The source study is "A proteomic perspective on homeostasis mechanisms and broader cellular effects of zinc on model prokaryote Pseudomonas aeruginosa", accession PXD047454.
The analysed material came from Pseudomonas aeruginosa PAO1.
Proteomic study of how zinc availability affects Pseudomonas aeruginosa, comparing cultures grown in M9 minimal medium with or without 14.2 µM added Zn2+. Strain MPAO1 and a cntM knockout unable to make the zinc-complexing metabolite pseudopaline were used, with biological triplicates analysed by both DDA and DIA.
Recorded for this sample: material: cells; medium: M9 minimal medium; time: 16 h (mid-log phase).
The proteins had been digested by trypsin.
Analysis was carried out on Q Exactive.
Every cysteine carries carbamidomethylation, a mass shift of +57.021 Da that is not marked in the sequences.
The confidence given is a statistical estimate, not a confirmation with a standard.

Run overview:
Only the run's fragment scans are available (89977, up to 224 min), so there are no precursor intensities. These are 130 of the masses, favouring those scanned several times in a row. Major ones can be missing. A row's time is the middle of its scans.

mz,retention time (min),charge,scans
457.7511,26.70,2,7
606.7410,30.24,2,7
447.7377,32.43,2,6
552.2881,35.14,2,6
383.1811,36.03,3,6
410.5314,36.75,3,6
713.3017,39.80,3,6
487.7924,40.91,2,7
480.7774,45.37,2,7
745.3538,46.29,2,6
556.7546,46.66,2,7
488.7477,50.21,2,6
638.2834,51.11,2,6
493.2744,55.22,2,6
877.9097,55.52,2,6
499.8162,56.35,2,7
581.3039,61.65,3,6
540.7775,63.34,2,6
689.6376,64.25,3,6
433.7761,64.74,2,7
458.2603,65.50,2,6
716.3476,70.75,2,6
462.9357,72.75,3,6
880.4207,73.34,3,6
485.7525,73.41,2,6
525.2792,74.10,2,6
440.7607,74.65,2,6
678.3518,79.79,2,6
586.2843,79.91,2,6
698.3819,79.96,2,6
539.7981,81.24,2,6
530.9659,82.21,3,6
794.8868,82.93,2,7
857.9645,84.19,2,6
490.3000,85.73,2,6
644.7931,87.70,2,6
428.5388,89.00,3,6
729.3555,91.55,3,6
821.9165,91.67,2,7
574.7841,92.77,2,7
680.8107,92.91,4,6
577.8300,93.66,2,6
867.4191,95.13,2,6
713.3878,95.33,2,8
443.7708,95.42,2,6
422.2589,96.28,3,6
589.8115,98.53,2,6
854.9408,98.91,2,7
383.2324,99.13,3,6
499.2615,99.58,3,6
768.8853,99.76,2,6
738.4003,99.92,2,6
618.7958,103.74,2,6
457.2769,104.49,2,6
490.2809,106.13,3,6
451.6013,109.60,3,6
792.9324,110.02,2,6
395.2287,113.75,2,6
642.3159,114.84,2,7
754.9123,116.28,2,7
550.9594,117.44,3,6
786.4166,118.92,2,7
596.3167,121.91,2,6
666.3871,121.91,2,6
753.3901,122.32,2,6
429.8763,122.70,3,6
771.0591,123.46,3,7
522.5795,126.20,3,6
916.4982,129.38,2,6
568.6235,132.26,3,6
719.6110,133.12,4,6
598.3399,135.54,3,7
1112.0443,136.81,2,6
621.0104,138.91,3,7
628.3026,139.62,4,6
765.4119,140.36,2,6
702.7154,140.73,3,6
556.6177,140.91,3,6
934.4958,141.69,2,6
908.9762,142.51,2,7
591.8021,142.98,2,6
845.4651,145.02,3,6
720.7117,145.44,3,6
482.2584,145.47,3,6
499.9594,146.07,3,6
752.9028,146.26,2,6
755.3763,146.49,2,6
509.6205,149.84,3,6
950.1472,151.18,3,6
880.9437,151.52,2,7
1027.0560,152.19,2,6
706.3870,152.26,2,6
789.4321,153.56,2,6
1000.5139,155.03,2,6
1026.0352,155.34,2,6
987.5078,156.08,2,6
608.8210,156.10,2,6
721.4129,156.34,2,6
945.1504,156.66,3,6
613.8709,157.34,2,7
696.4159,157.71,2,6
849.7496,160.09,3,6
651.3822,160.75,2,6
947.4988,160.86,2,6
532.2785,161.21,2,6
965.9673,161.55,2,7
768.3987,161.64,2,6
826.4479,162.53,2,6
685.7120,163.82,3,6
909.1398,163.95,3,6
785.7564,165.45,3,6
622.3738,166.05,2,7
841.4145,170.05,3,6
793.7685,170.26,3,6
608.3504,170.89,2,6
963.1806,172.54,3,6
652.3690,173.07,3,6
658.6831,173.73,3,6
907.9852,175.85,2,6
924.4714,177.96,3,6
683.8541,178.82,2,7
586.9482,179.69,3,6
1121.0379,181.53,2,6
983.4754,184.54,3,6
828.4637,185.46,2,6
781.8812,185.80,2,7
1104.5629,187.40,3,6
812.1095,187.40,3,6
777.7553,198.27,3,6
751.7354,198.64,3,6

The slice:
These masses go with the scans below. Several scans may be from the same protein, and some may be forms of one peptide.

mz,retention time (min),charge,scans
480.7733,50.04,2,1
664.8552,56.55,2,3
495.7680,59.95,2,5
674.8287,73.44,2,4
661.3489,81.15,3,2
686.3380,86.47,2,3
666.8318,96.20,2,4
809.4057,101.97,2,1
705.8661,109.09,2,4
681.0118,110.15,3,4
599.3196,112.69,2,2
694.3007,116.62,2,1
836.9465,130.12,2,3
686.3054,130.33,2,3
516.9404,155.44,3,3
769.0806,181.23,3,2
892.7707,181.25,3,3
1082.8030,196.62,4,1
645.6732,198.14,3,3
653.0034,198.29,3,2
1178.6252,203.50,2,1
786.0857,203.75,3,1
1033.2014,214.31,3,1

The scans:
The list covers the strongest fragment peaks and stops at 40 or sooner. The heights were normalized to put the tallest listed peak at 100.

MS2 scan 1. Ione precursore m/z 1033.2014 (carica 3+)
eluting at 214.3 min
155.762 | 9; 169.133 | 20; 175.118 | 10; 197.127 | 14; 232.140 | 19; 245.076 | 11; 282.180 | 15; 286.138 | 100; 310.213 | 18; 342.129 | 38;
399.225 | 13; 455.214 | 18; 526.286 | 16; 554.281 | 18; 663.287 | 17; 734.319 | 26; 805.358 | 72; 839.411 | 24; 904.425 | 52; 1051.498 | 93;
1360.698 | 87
Annotation: 175.118 (y1 +R) | 232.140 (y2 +G) | 663.287 (y6) | 734.319 (y7 +A) | 805.358 (y8 +A) | 904.425 (y9 +V) | 1051.498 (y10 +F) | 1360.698 (y13 +PVL) | 286.138 (b3 +GID) | 399.225 (b4 +I) | 169.133 (int VP-CO) | 197.127 (int VP) | 245.076 (int ED) | 282.180 (int PLA) | 310.213 (int LVP) | 342.129 (int PED) | 455.214 (int DIPE) | 554.281 (int PEDLV)
Call: GIDIPEDLVPLAIDEFPVLFVAAACAEGR
Confidence in the match: 90%
Other contenders: nothing close
Source protein: 3-phosphoshikimate 1-carboxyvinyltransferase (aroA, A0A5E5R794)

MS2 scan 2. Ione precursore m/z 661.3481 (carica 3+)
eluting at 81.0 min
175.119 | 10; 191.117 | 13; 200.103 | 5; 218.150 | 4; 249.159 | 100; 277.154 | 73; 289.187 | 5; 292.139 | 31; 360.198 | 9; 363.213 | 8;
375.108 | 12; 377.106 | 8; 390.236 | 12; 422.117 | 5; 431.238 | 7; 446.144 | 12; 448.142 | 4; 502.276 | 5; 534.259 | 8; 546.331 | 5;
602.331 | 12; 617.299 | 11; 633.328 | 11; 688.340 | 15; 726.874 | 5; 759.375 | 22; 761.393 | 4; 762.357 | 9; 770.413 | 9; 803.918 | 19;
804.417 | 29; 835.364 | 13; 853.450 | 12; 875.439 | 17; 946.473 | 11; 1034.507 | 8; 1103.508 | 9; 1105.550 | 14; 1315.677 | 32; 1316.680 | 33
Annotation: 218.150 (y2 +AK) | 289.187 (y3 +A) | 390.236 (y4 +T) | 546.331 (y6 +GV) | 1034.507 (y11) | 1105.550 (y12 +A) | 1315.677 (y14 +PI) | 726.874 (y15++ +H) | 803.918 (y17++ +PG) | 853.450 (y18++ +V) | 277.154 (b2 +YL) | 249.159 (a2) | 292.139 (int PGH) | 502.276 (int PGHPI) | 804.417 (y17++ 13C) | 1316.680 (y14 13C)
Call: YLVPGHPIAGSEQSGVTAAK
Confidence in the match: 99%
Other contenders: nothing close
Source protein: 3-phosphoshikimate 1-carboxyvinyltransferase (aroA, A0A5E5R794)

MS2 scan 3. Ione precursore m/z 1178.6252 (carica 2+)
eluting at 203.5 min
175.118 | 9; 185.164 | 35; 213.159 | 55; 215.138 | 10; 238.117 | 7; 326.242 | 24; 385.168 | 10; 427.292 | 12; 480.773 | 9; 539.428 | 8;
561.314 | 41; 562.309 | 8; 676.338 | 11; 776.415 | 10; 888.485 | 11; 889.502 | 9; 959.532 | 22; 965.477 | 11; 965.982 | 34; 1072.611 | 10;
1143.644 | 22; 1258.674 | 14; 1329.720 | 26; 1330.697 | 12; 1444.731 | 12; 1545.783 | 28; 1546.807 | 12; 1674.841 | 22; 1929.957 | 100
Annotation: 175.118 (y1 +R) | 561.314 (y4 +SLW) | 676.338 (y5 +D) | 888.485 (y7 +LV) | 959.532 (y8 +A) | 1072.611 (y9 +L) | 1143.644 (y10 +A) | 1258.674 (y11 +D) | 1329.720 (y12 +A) | 1444.731 (y13 +D) | 1545.783 (y14 +T) | 1674.841 (y15 +E) | 1929.957 (y18 +PSA) | 965.477 (y18++) | 213.159 (b2 +VI) | 326.242 (b3 +L) | 427.292 (b4 +T) | 185.164 (a2) | 215.138 (int LT) | 385.168 (int PSAE)
Call: VILTPSAETDADALALVDSLWR
Confidence in the match: 99%
Other contenders: nothing close
Source protein: 3-phosphoshikimate 1-carboxyvinyltransferase (aroA, A0A5E5R794)

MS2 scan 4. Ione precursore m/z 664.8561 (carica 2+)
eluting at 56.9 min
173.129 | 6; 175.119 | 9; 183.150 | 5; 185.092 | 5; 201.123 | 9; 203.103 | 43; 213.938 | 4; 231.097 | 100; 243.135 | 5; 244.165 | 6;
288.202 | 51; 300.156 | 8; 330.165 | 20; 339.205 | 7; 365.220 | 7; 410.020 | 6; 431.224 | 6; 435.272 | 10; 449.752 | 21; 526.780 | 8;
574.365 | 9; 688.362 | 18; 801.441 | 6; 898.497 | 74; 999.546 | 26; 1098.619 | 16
Annotation: 244.165 (y2 +PK) | 688.362 (y6) | 801.441 (y7 +L) | 898.497 (y8 +P) | 449.752 (y8++) | 999.546 (y9 +T) | 1098.619 (y10 +V) | 231.097 (b2 +TE) | 330.165 (b3 +V) | 203.103 (a2) | 173.129 (int VT-CO) | 201.123 (int VT) | 339.205 (int PLQ)
Call: TEVTPLQQSTPK
Confidence in the match: 99%
Other contenders: nothing close
Source protein: 3-phosphoshikimate 1-carboxyvinyltransferase (aroA, A0A5E5R794)

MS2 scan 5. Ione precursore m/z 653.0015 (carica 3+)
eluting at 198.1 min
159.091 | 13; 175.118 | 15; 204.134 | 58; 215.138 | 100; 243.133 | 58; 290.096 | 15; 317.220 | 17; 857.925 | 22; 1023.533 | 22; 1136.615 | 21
Annotation: 204.134 (y2 +GK) | 317.220 (y3 +L) | 1023.533 (y10) | 1136.615 (y11 +L) | 857.925 (y17++) | 243.133 (b2 +LE) | 215.138 (a2) | 290.096 (int SSD)
Call: LESSDFAALGQLSADLLGK + a sodium ion in place of a proton (+21.982 Da) (site open)
Confidence in the match: 40%
Other contenders: nothing close
Source protein: DUF541 domain-containing protein (PA4495, Q9HVS6), if the peptide is right

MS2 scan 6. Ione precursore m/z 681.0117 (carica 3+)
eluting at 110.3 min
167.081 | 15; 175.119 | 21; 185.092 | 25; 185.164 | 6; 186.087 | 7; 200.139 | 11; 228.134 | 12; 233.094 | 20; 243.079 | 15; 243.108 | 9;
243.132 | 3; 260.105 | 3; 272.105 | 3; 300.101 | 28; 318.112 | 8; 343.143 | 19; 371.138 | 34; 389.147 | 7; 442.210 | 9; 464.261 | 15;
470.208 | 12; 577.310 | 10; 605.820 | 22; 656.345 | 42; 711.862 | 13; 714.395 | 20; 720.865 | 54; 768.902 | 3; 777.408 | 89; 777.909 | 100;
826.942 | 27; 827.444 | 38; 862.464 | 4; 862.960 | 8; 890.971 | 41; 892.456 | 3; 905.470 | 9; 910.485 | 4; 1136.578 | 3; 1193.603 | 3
Annotation: 175.119 (y1 +R) | 714.395 (y6) | 464.261 (y8++ +GR) | 577.310 (y10++ +PE) | 605.820 (y11++ +G) | 656.345 (y12++ +T) | 720.865 (y13++ +E) | 777.408 (y14++ +I) | 826.942 (y15++ +V) | 862.464 (y16++ +A) | 890.971 (y17++ +G) | 318.112 (b3 +EMG) | 389.147 (b4 +A) | 910.485 (y8-NH3) | 1136.578 (y10-NH3) | 1193.603 (y11-NH3) | 711.862 (y13-H2O++) | 768.902 (y14-NH3++) | 243.079 (b2-H2O) | 300.101 (b3-H2O) | 371.138 (b4-H2O) | 470.208 (b5-H2O) | 233.094 (a2) | 228.134 (int GAV) | 243.132 (int IE) | 260.105 (int MGA) | 777.909 (y14++ 13C) | 827.444 (y15++ 13C) | 862.960 (y16++ 13C)
Call: EMGAVIETGPEGRPPMTIR
Confidence in the match: 99%
Other contenders: nothing close
Source protein: 3-phosphoshikimate 1-carboxyvinyltransferase (aroA, A0A5E5R794)

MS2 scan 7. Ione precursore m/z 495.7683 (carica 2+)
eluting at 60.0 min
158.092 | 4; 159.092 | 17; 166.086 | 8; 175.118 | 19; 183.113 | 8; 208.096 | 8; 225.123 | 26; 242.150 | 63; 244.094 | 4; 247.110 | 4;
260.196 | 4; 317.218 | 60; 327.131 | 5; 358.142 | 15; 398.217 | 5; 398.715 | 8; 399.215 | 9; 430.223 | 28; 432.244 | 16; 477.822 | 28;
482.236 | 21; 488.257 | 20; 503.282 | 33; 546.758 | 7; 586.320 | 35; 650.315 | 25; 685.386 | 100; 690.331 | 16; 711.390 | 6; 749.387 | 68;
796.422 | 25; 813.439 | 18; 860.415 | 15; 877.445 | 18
Annotation: 260.196 (y2 +LK) | 317.218 (y3 +G) | 432.244 (y4 +D) | 503.282 (y5 +A) | 650.315 (y6 +M(ox)) | 749.387 (y7 +V) | 877.445 (y8 +Q) | 242.150 (b2 +IQ) | 488.257 (b4 +VM(ox)) | 586.320 (y6-CH4SO) | 685.386 (y7-CH4SO) | 860.415 (y8-NH3) | 430.223 (y8-H2O++) | 225.123 (b2-NH3) | 244.094 (int ADG) | 247.110 (int VM(ox))
Call: IQVM(ox)ADGLK
Confidence in the match: 99%
Other contenders: nothing close
Source protein: 3-phosphoshikimate 1-carboxyvinyltransferase (aroA, A0A5E5R794)

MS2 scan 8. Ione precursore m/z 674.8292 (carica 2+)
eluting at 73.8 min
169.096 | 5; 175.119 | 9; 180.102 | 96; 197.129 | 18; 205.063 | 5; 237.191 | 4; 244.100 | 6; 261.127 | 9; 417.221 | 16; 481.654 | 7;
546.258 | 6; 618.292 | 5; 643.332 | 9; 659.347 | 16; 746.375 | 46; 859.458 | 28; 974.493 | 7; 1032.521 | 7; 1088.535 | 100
Annotation: 175.119 (y1 +R) | 417.221 (y3 +NQ) | 546.258 (y4 +E) | 659.347 (y5 +L) | 746.375 (y6 +S) | 859.458 (y7 +L) | 974.493 (y8 +D) | 1088.535 (y10 +GG) | 618.292 (y11++ +M(ox)) | 261.127 (b2 +LM(ox)) | 197.129 (b2-CH4SO) | 205.063 (int M(ox)G)
Call: LM(ox)GGDLSLENQR
Confidence in the match: 99%
Other contenders: nothing close
Source protein: 3-phosphoshikimate 1-carboxyvinyltransferase (aroA, A0A5E5R794)

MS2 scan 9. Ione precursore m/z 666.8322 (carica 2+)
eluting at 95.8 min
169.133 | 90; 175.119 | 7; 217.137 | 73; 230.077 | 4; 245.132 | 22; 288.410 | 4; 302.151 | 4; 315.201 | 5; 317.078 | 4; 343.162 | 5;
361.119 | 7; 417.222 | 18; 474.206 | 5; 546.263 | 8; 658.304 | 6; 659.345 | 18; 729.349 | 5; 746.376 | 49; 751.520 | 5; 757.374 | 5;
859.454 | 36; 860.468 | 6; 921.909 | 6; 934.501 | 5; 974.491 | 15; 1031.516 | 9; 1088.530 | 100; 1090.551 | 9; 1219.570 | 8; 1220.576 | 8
Relative to scan 8, this peptide measures about 15.99 Da lighter. The peaks in common include scan 8's y1, y3, y4, y5, y6, y7, y8 and y10. Moved by the same mass: that scan's b2 to 245.132.
Annotation: 175.119 (y1 +R) | 417.222 (y3 +NQ) | 546.263 (y4 +E) | 659.345 (y5 +L) | 746.376 (y6 +S) | 859.454 (y7 +L) | 974.491 (y8 +D) | 1031.516 (y9 +G) | 1088.530 (y10 +G) | 1219.570 (y11 +M) | 245.132 (b2 +LM) | 302.151 (b3 +G) | 474.206 (b5 +GD) | 729.349 (y6-NH3) | 217.137 (a2) | 230.077 (int GGD) | 343.162 (int GGDL) | 361.119 (int MGGD) | 1220.576 (y11 13C)
Call: LMGGDLSLENQR
Confidence in the match: 99%
Other contenders: nothing close
Source protein: 3-phosphoshikimate 1-carboxyvinyltransferase (aroA, A0A5E5R794)

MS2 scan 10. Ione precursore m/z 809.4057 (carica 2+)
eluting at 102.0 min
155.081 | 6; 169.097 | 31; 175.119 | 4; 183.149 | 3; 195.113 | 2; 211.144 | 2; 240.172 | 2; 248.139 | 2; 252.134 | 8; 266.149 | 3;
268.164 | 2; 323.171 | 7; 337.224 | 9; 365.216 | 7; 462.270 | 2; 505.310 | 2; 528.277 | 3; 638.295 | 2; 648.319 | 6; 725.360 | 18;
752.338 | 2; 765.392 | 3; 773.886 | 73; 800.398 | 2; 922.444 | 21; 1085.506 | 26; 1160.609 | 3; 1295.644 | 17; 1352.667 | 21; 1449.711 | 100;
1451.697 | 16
Annotation: 175.119 (y1 +R) | 638.295 (y6) | 752.338 (y7 +N) | 922.444 (y9 +LG) | 1085.506 (y10 +Y) | 1295.644 (y12 +PI) | 648.319 (y12++) | 1352.667 (y13 +G) | 1449.711 (y14 +P) | 725.360 (y14++) | 773.886 (y15++ +P) | 169.097 (b2 +AP) | 266.149 (b3 +P) | 323.171 (b4 +G) | 248.139 (b3-H2O) | 800.398 (precursor-H2O++) | 155.081 (int PG) | 183.149 (int PI-CO) | 195.113 (int PP) | 211.144 (int PI) | 252.134 (int PPG) | 268.164 (int GPI) | 365.216 (int PGPI) | 462.270 (int PPGPI) | 528.277 (int PGPIY)
Call: APPGPIYLGNSGTSMR
Confidence in the match: 99%
Other contenders: nothing close
Source protein: 3-phosphoshikimate 1-carboxyvinyltransferase (aroA, A0A5E5R794)

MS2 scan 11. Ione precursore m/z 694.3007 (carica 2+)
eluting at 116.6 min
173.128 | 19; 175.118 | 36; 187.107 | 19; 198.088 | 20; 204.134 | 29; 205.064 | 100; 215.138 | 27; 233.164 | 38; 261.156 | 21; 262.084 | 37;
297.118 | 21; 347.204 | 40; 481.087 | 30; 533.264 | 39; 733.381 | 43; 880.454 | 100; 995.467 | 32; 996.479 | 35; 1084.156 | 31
Annotation: 175.118 (y1 +R) | 347.204 (y3 +AT) | 533.264 (y5 +AD) | 733.381 (y7 +SI) | 880.454 (y8 +F) | 995.467 (y9 +D) | 205.064 (b2 +M(ox)G) | 262.084 (b3 +G) | 198.088 (b3-CH4SO) | 996.479 (y9 13C)
Call: M(ox)GGMDFSIADATR
Confidence in the match: 99%
Other contenders: nothing close
Source protein: DUF541 domain-containing protein (PA4495, Q9HVS6)

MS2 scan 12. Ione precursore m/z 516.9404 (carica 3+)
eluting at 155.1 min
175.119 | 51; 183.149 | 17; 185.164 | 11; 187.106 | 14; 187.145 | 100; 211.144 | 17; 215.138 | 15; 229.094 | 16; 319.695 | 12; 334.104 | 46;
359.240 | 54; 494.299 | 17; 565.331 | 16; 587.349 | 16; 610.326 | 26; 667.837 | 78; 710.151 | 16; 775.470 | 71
Annotation: 175.119 (y1 +R) | 359.240 (y3 +AL) | 587.349 (y5 +LD) | 610.326 (y10++) | 667.837 (y11++ +D) | 215.138 (b2 +TL) | 187.145 (a2)
Call: TLDVFRDDLDALR
Confidence in the match: 90%
Other contenders: nothing close
Source protein: 3-phosphoshikimate 1-carboxyvinyltransferase (aroA, A0A5E5R794)

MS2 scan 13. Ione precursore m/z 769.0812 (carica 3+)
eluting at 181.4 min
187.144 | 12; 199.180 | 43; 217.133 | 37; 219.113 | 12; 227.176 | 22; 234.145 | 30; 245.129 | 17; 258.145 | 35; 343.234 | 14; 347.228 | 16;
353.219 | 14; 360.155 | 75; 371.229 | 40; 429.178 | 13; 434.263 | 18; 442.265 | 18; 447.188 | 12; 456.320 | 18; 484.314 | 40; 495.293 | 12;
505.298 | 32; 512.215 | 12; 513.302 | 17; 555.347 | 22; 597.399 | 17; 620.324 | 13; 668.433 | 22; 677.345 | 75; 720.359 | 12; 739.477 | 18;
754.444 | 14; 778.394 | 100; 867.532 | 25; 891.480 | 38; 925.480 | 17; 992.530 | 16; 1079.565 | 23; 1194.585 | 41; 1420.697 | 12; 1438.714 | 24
Annotation: 234.145 (y2 +SK) | 347.228 (y3 +L) | 434.263 (y4 +S) | 505.298 (y5 +A) | 620.324 (y6 +D) | 677.345 (y7 +G) | 778.394 (y8 +T) | 891.480 (y9 +L) | 992.530 (y10 +T) | 1079.565 (y11 +S) | 1194.585 (y12 +D) | 1438.714 (y14 +PF) | 227.176 (b2 +LL) | 371.229 (b4 +SG) | 484.314 (b5 +L) | 597.399 (b6 +L) | 668.433 (b7 +A) | 739.477 (b8 +A) | 867.532 (b9 +Q) | 1420.697 (y14-H2O) | 353.219 (b4-H2O) | 199.180 (a2) | 343.234 (a4) | 456.320 (a5) | 217.133 (int PF-CO) | 245.129 (int PF) | 258.145 (int LSG) | 360.155 (int PFD) | 447.188 (int PFDS)
Call: LLSGLLAAQPFDSTLTGDASLSK
Confidence in the match: 99%
Other contenders: nothing close
Source protein: 3-phosphoshikimate 1-carboxyvinyltransferase (aroA, A0A5E5R794)

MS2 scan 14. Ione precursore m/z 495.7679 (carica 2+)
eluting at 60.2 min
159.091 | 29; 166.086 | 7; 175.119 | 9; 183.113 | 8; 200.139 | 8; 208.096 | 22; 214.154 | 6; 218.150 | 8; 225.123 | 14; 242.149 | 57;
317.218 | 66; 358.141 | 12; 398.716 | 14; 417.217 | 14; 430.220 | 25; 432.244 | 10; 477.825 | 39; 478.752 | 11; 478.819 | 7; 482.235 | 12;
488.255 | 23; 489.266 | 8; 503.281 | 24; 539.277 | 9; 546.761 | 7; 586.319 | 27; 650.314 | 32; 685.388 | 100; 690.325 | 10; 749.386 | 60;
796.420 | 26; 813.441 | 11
Same precursor as scan 7 and at about the same time. The peaks in common include scan 7's b2, b4, y3, y4, y5, y6 and y7.
Annotation: 317.218 (y3 +GLK) | 432.244 (y4 +D) | 503.281 (y5 +A) | 650.314 (y6 +M(ox)) | 749.386 (y7 +V) | 242.149 (b2 +IQ) | 488.255 (b4 +VM(ox)) | 586.319 (y6-CH4SO) | 685.388 (y7-CH4SO) | 813.441 (y8-CH4SO) | 430.220 (y8-H2O++) | 225.123 (b2-NH3) | 214.154 (a2)
Call: IQVM(ox)ADGLK
Confidence in the match: 99%
Other contenders: nothing close
Source protein: 3-phosphoshikimate 1-carboxyvinyltransferase (aroA, A0A5E5R794)

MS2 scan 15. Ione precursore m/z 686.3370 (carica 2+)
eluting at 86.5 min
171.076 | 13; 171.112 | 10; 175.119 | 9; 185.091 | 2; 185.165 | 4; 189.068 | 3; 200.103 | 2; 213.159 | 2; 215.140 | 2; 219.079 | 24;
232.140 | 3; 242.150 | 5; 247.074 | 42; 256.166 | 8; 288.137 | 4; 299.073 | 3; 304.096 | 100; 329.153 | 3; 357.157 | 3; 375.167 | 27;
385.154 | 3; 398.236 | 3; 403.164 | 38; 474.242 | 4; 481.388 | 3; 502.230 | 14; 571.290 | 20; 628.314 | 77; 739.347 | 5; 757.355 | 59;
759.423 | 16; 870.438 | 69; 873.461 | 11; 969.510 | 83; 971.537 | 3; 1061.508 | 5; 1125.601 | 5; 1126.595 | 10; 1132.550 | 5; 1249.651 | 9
Annotation: 175.119 (y1 +R) | 232.140 (y2 +G) | 474.242 (y4 +QN) | 571.290 (y5 +P) | 628.314 (y6 +G) | 757.355 (y7 +E) | 870.438 (y8 +I) | 969.510 (y9 +V) | 1125.601 (y11 +GV) | 247.074 (b2 +DM) | 304.096 (b3 +G) | 403.164 (b4 +V) | 502.230 (b5 +V) | 329.153 (y3-NH3) | 739.347 (y7-H2O) | 385.154 (b4-H2O) | 219.079 (a2) | 375.167 (a4) | 185.165 (int VI-CO) | 189.068 (int MG) | 213.159 (int VI) | 256.166 (int GVV) | 288.137 (int MGV)
Call: DMGVVIEGPQNGR
Confidence in the match: 99%
Other contenders: nothing close
Source protein: 3-phosphoshikimate 1-carboxyvinyltransferase (aroA, A0A5E5R794)

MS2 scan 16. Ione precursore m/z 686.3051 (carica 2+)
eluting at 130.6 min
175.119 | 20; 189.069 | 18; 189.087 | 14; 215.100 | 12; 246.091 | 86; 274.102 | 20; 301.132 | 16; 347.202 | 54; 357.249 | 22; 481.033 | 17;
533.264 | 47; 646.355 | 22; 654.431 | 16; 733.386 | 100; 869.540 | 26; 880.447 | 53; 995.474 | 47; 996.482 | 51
Compared with scan 11, the neutral mass is about 15.99 Da lighter. Shared peaks include scan 11's y1, y3, y5, y7, y8 and y9. Shifted by that mass: scan 11's b2 to 189.069, b3 to 246.091.
Annotation: 175.119 (y1 +R) | 347.202 (y3 +AT) | 533.264 (y5 +AD) | 646.355 (y6 +I) | 733.386 (y7 +S) | 880.447 (y8 +F) | 995.474 (y9 +D) | 189.069 (b2 +MG) | 246.091 (b3 +G) | 996.482 (y9 13C)
Call: MGGMDFSIADATR
Confidence in the match: 99%
Other contenders: nothing close
Source protein: DUF541 domain-containing protein (PA4495, Q9HVS6)

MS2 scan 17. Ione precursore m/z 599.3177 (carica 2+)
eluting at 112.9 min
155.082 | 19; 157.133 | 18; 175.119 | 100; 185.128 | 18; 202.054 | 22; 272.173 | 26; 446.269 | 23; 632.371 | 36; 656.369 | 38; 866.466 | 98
Annotation: 175.119 (y1 +R) | 446.269 (y4 +ASL) | 632.371 (y6 +SV) | 866.466 (y8 +SF) | 185.128 (b2 +IA) | 157.133 (a2)
Call: IAM(ox)SFSVASLR
Confidence in the match: 99%
Other contenders: nothing close
Source protein: 3-phosphoshikimate 1-carboxyvinyltransferase (aroA, A0A5E5R794)

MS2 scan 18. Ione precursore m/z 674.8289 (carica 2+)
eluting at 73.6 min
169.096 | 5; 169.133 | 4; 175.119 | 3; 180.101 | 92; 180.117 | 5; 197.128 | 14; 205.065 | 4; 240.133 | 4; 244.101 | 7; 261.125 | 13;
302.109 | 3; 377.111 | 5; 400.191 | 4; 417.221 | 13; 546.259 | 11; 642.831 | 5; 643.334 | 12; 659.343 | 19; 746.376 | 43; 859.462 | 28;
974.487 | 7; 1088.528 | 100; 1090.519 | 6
The same precursor as scan 8 and at about the same time. Recurring here: scan 8's y1, y3, y4, y5, y6, y7, y8 and y10.
Annotation: 175.119 (y1 +R) | 417.221 (y3 +NQ) | 546.259 (y4 +E) | 659.343 (y5 +L) | 746.376 (y6 +S) | 859.462 (y7 +L) | 974.487 (y8 +D) | 1088.528 (y10 +GG) | 261.125 (b2 +LM(ox)) | 400.191 (y3-NH3) | 197.128 (b2-CH4SO) | 642.831 (precursor-CH4SO++) | 205.065 (int M(ox)G) | 377.111 (int M(ox)GGD)
Call: LM(ox)GGDLSLENQR
Confidence in the match: 99%
Other contenders: nothing close
Source protein: 3-phosphoshikimate 1-carboxyvinyltransferase (aroA, A0A5E5R794)

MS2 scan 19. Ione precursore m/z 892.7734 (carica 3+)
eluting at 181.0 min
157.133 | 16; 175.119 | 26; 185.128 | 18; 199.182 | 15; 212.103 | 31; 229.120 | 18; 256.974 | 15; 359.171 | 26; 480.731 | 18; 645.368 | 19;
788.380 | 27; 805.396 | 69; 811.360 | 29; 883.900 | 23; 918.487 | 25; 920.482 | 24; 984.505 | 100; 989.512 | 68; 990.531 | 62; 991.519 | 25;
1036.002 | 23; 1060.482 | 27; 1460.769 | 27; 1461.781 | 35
Annotation: 175.119 (y1 +R) | 645.368 (y6) | 805.396 (y7 +C) | 918.487 (y8 +L) | 989.512 (y9 +A) | 1460.769 (y13) | 788.380 (y7-NH3) | 359.171 (int FPN) | 1461.781 (y13 13C)
Call: IHDCANVATSFPNFLALCAQTGIR
Confidence in the match: 90%
Other contenders: nothing close
Source protein: 3-phosphoshikimate 1-carboxyvinyltransferase (aroA, A0A5E5R794)

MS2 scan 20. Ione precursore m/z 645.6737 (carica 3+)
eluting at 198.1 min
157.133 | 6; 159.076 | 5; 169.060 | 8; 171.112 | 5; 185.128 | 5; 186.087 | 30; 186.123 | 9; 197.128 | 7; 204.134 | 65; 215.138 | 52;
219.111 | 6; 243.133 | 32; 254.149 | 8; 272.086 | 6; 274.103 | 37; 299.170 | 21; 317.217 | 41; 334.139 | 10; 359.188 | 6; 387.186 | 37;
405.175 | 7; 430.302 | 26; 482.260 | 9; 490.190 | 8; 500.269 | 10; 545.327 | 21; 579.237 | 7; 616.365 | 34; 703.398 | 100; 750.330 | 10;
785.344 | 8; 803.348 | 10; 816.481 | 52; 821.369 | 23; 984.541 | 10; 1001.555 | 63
Annotation: 204.134 (y2 +GK) | 317.217 (y3 +L) | 430.302 (y4 +L) | 545.327 (y5 +D) | 616.365 (y6 +A) | 703.398 (y7 +S) | 816.481 (y8 +L) | 1001.555 (y10 +GQ) | 243.133 (b2 +LE) | 750.330 (b7) | 821.369 (b8 +A) | 186.123 (y2-H2O) | 984.541 (y10-NH3) | 803.348 (b8-H2O) | 215.138 (a2) | 157.133 (int AL-CO) | 159.076 (int SA) | 171.112 (int LG) | 185.128 (int AL) | 186.087 (int GQ) | 219.111 (int FA) | 274.103 (int SAD) | 299.170 (int LGQ) | 334.139 (int DFA) | 387.186 (int LSAD) | 405.175 (int DFAA)
Call: LESSDFAALGQLSADLLGK
Confidence in the match: 99%
Other contenders: nothing close
Source protein: DUF541 domain-containing protein (PA4495, Q9HVS6)

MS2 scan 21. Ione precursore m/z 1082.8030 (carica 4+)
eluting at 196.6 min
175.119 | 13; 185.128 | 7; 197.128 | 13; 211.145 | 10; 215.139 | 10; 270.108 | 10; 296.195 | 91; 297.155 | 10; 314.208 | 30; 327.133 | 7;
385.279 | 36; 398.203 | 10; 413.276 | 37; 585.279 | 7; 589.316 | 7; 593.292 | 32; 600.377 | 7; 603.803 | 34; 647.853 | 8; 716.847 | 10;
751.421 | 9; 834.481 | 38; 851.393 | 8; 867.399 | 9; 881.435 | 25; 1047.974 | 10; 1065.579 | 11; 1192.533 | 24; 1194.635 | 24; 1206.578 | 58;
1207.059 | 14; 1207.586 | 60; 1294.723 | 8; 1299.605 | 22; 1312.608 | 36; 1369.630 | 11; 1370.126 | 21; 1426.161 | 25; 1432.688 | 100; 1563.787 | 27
Annotation: none
Call: unassigned

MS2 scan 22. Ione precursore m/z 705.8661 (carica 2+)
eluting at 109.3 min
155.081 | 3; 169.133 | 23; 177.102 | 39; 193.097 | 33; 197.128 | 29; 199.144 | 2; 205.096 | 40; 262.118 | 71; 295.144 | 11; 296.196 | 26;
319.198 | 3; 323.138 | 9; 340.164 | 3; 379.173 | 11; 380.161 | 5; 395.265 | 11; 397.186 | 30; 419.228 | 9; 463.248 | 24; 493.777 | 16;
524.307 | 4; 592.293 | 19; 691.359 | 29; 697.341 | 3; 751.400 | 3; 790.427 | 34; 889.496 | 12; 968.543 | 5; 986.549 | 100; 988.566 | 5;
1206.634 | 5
Annotation: 319.198 (y3 +TAK) | 463.248 (y5 +GS) | 592.293 (y6 +E) | 691.359 (y7 +V) | 790.427 (y8 +V) | 889.496 (y9 +V) | 986.549 (y10 +P) | 493.777 (y10++) | 1206.634 (y12 +GY) | 205.096 (b2 +GF) | 262.118 (b3 +G) | 968.543 (y10-H2O) | 177.102 (a2) | 169.133 (int PV-CO) | 197.128 (int PV) | 199.144 (int VV) | 296.196 (int PVV) | 395.265 (int PVVV) | 524.307 (int PVVVE)
Call: GFGYPVVVEGSTAK
Confidence in the match: 99%
Other contenders: nothing close
Source protein: 3-phosphoshikimate 1-carboxyvinyltransferase (aroA, A0A5E5R794)

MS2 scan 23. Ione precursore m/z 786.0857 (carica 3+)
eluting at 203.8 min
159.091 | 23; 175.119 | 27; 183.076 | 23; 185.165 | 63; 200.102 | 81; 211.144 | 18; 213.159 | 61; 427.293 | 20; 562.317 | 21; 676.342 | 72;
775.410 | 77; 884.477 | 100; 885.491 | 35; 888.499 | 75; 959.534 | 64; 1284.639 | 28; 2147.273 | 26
Same neutral mass as scan 3, at another charge and at about the same time. The peaks in common include scan 3's b2, b4, y1, y5, y7 and y8.
Annotation: 175.119 (y1 +R) | 676.342 (y5) | 775.410 (y6 +V) | 888.499 (y7 +L) | 959.534 (y8 +A) | 213.159 (b2 +VI) | 427.293 (b4 +LT) | 1284.639 (b13) | 185.165 (a2) | 159.091 (Imm-W)
Call: VILTPSAETDADALALVDSLWR
Confidence in the match: 90%
Other contenders: nothing close
Source protein: 3-phosphoshikimate 1-carboxyvinyltransferase (aroA, A0A5E5R794)

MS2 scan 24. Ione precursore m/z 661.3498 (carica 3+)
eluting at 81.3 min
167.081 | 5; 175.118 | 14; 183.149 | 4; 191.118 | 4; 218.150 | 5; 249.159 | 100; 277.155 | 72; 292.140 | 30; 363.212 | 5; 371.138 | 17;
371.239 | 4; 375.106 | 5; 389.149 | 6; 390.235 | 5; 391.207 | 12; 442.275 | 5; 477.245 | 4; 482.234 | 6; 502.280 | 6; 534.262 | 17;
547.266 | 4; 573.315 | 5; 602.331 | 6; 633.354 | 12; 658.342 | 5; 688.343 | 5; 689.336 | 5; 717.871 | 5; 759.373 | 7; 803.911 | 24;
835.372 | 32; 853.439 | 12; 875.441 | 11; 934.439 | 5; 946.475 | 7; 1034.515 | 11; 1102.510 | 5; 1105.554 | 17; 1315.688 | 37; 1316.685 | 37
Same precursor as scan 2 and at about the same time. Shared peaks include that scan's b2, y2, y4, y11, y12, y14, y17++ and y18++.
Annotation: 218.150 (y2 +AK) | 390.235 (y4 +TA) | 633.354 (y7 +SGV) | 1034.515 (y11) | 1105.554 (y12 +A) | 1315.688 (y14 +PI) | 658.342 (y14++) | 803.911 (y17++ +PGH) | 853.439 (y18++ +V) | 277.155 (b2 +YL) | 717.871 (y15-H2O++) | 249.159 (a2) | 292.140 (int PGH) | 391.207 (int VPGH) | 502.280 (int PGHPI) | 573.315 (int PGHPIA) | 1316.685 (y14 13C)
Call: YLVPGHPIAGSEQSGVTAAK
Confidence in the match: 90%
Other contenders: nothing close
Source protein: 3-phosphoshikimate 1-carboxyvinyltransferase (aroA, A0A5E5R794)

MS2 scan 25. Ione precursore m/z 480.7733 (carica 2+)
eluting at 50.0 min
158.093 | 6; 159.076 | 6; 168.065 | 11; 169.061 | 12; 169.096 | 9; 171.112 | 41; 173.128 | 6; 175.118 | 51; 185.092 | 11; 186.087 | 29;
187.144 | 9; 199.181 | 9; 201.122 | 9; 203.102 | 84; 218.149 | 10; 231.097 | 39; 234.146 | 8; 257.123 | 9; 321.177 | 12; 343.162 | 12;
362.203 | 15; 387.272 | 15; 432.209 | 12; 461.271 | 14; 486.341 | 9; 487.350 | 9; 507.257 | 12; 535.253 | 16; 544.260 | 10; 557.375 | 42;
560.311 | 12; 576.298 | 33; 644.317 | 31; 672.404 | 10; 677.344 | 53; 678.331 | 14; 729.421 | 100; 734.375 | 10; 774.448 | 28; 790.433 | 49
Annotation: 218.149 (y2 +AK) | 362.203 (y4 +GS) | 461.271 (y5 +V) | 576.298 (y6 +D) | 677.344 (y7 +T) | 790.433 (y8 +L) | 171.112 (b2 +AV) | 201.122 (y2-NH3)
Call: AVLTDVGSAK
Confidence in the match: 99%
Other contenders: nothing close
Source protein: 3-phosphoshikimate 1-carboxyvinyltransferase (aroA, A0A5E5R794)
Probable co-eluting peptide: TEGDAVLVR/2 at m/z 480.26, with 175.118 (y1) | 231.097 (b2) | 387.272 (y3) | 486.341 (y4) | 557.375 (y5) | 672.404 (y6) | 729.421 (y7)

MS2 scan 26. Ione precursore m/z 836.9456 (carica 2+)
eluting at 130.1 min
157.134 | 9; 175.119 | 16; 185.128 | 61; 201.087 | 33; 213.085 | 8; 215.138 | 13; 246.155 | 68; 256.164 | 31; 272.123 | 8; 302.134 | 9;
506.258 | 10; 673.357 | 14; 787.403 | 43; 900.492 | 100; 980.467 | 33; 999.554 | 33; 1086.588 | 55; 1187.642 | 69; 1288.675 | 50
Annotation: 175.119 (y1 +R) | 246.155 (y2 +A) | 673.357 (y7) | 787.403 (y8 +N) | 900.492 (y9 +L) | 999.554 (y10 +V) | 1086.588 (y11 +S) | 1187.642 (y12 +T) | 1288.675 (y13 +T) | 185.128 (b2 +LA) | 256.164 (b3 +A) | 157.134 (a2) | 201.087 (int AE) | 272.123 (int AAE) | 302.134 (int AET)
Call: LAAETTSVLNAAVADAR
Confidence in the match: 99%
Other contenders: nothing close
Source protein: DUF541 domain-containing protein (PA4495, Q9HVS6)

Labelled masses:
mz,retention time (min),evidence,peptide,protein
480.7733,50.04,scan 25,AVLTDVGSAK,aroA
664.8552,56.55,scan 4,TEVTPLQQSTPK,aroA
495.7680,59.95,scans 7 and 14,IQVM(ox)ADGLK,aroA
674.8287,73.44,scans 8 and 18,LM(ox)GGDLSLENQR,aroA
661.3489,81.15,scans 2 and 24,YLVPGHPIAGSEQSGVTAAK,aroA
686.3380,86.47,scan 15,DMGVVIEGPQNGR,aroA
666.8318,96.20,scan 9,LMGGDLSLENQR,aroA
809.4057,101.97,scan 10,APPGPIYLGNSGTSMR,aroA
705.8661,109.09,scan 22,GFGYPVVVEGSTAK,aroA
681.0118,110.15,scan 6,EMGAVIETGPEGRPPMTIR,aroA
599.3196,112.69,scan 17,IAM(ox)SFSVASLR,aroA
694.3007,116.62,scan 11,M(ox)GGMDFSIADATR,DUF541 domain-containing protein (Q9HVS6)
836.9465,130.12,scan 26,LAAETTSVLNAAVADAR,DUF541 domain-containing protein (Q9HVS6)
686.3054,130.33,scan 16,MGGMDFSIADATR,DUF541 domain-containing protein (Q9HVS6)
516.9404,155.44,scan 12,TLDVFRDDLDALR,aroA
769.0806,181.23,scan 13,LLSGLLAAQPFDSTLTGDASLSK,aroA
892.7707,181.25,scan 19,IHDCANVATSFPNFLALCAQTGIR,aroA
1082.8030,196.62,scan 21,unknown,-
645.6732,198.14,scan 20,LESSDFAALGQLSADLLGK,DUF541 domain-containing protein (Q9HVS6)
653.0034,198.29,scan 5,LESSDFAALGQLSADLLGK + a sodium ion in place of a proton (+21.982 Da) (site open) (only a guess),"DUF541 domain-containing protein (Q9HVS6), if the peptide is right"
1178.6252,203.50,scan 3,VILTPSAETDADALALVDSLWR,aroA
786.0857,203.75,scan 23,VILTPSAETDADALALVDSLWR,aroA
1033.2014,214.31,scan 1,GIDIPEDLVPLAIDEFPVLFVAAACAEGR,aroA

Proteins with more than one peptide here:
- Scans 1, 2, 3, 4, 6, 7, 8, 9, 10, 12, 13, 14, 15, 17, 18, 19, 22, 23, 24 and 25: 15 peptides of 3-phosphoshikimate 1-carboxyvinyltransferase (aroA, A0A5E5R794). These scans cover residues 2-13, 102-111, 128-147, 156-177, 258-270, 370-382, 395-433, 445-463, 515-528, 584-595, 614-642, 659-667, 700-710 and 717-740 of its 746 residues.
- Scans 11, 16, 20 and 26: 3 peptides of DUF541 domain-containing protein (PA4495, Q9HVS6). These scans cover residues 62-78, 114-132 and 135-147 of its 236 residues. Scan 5 may belong here too.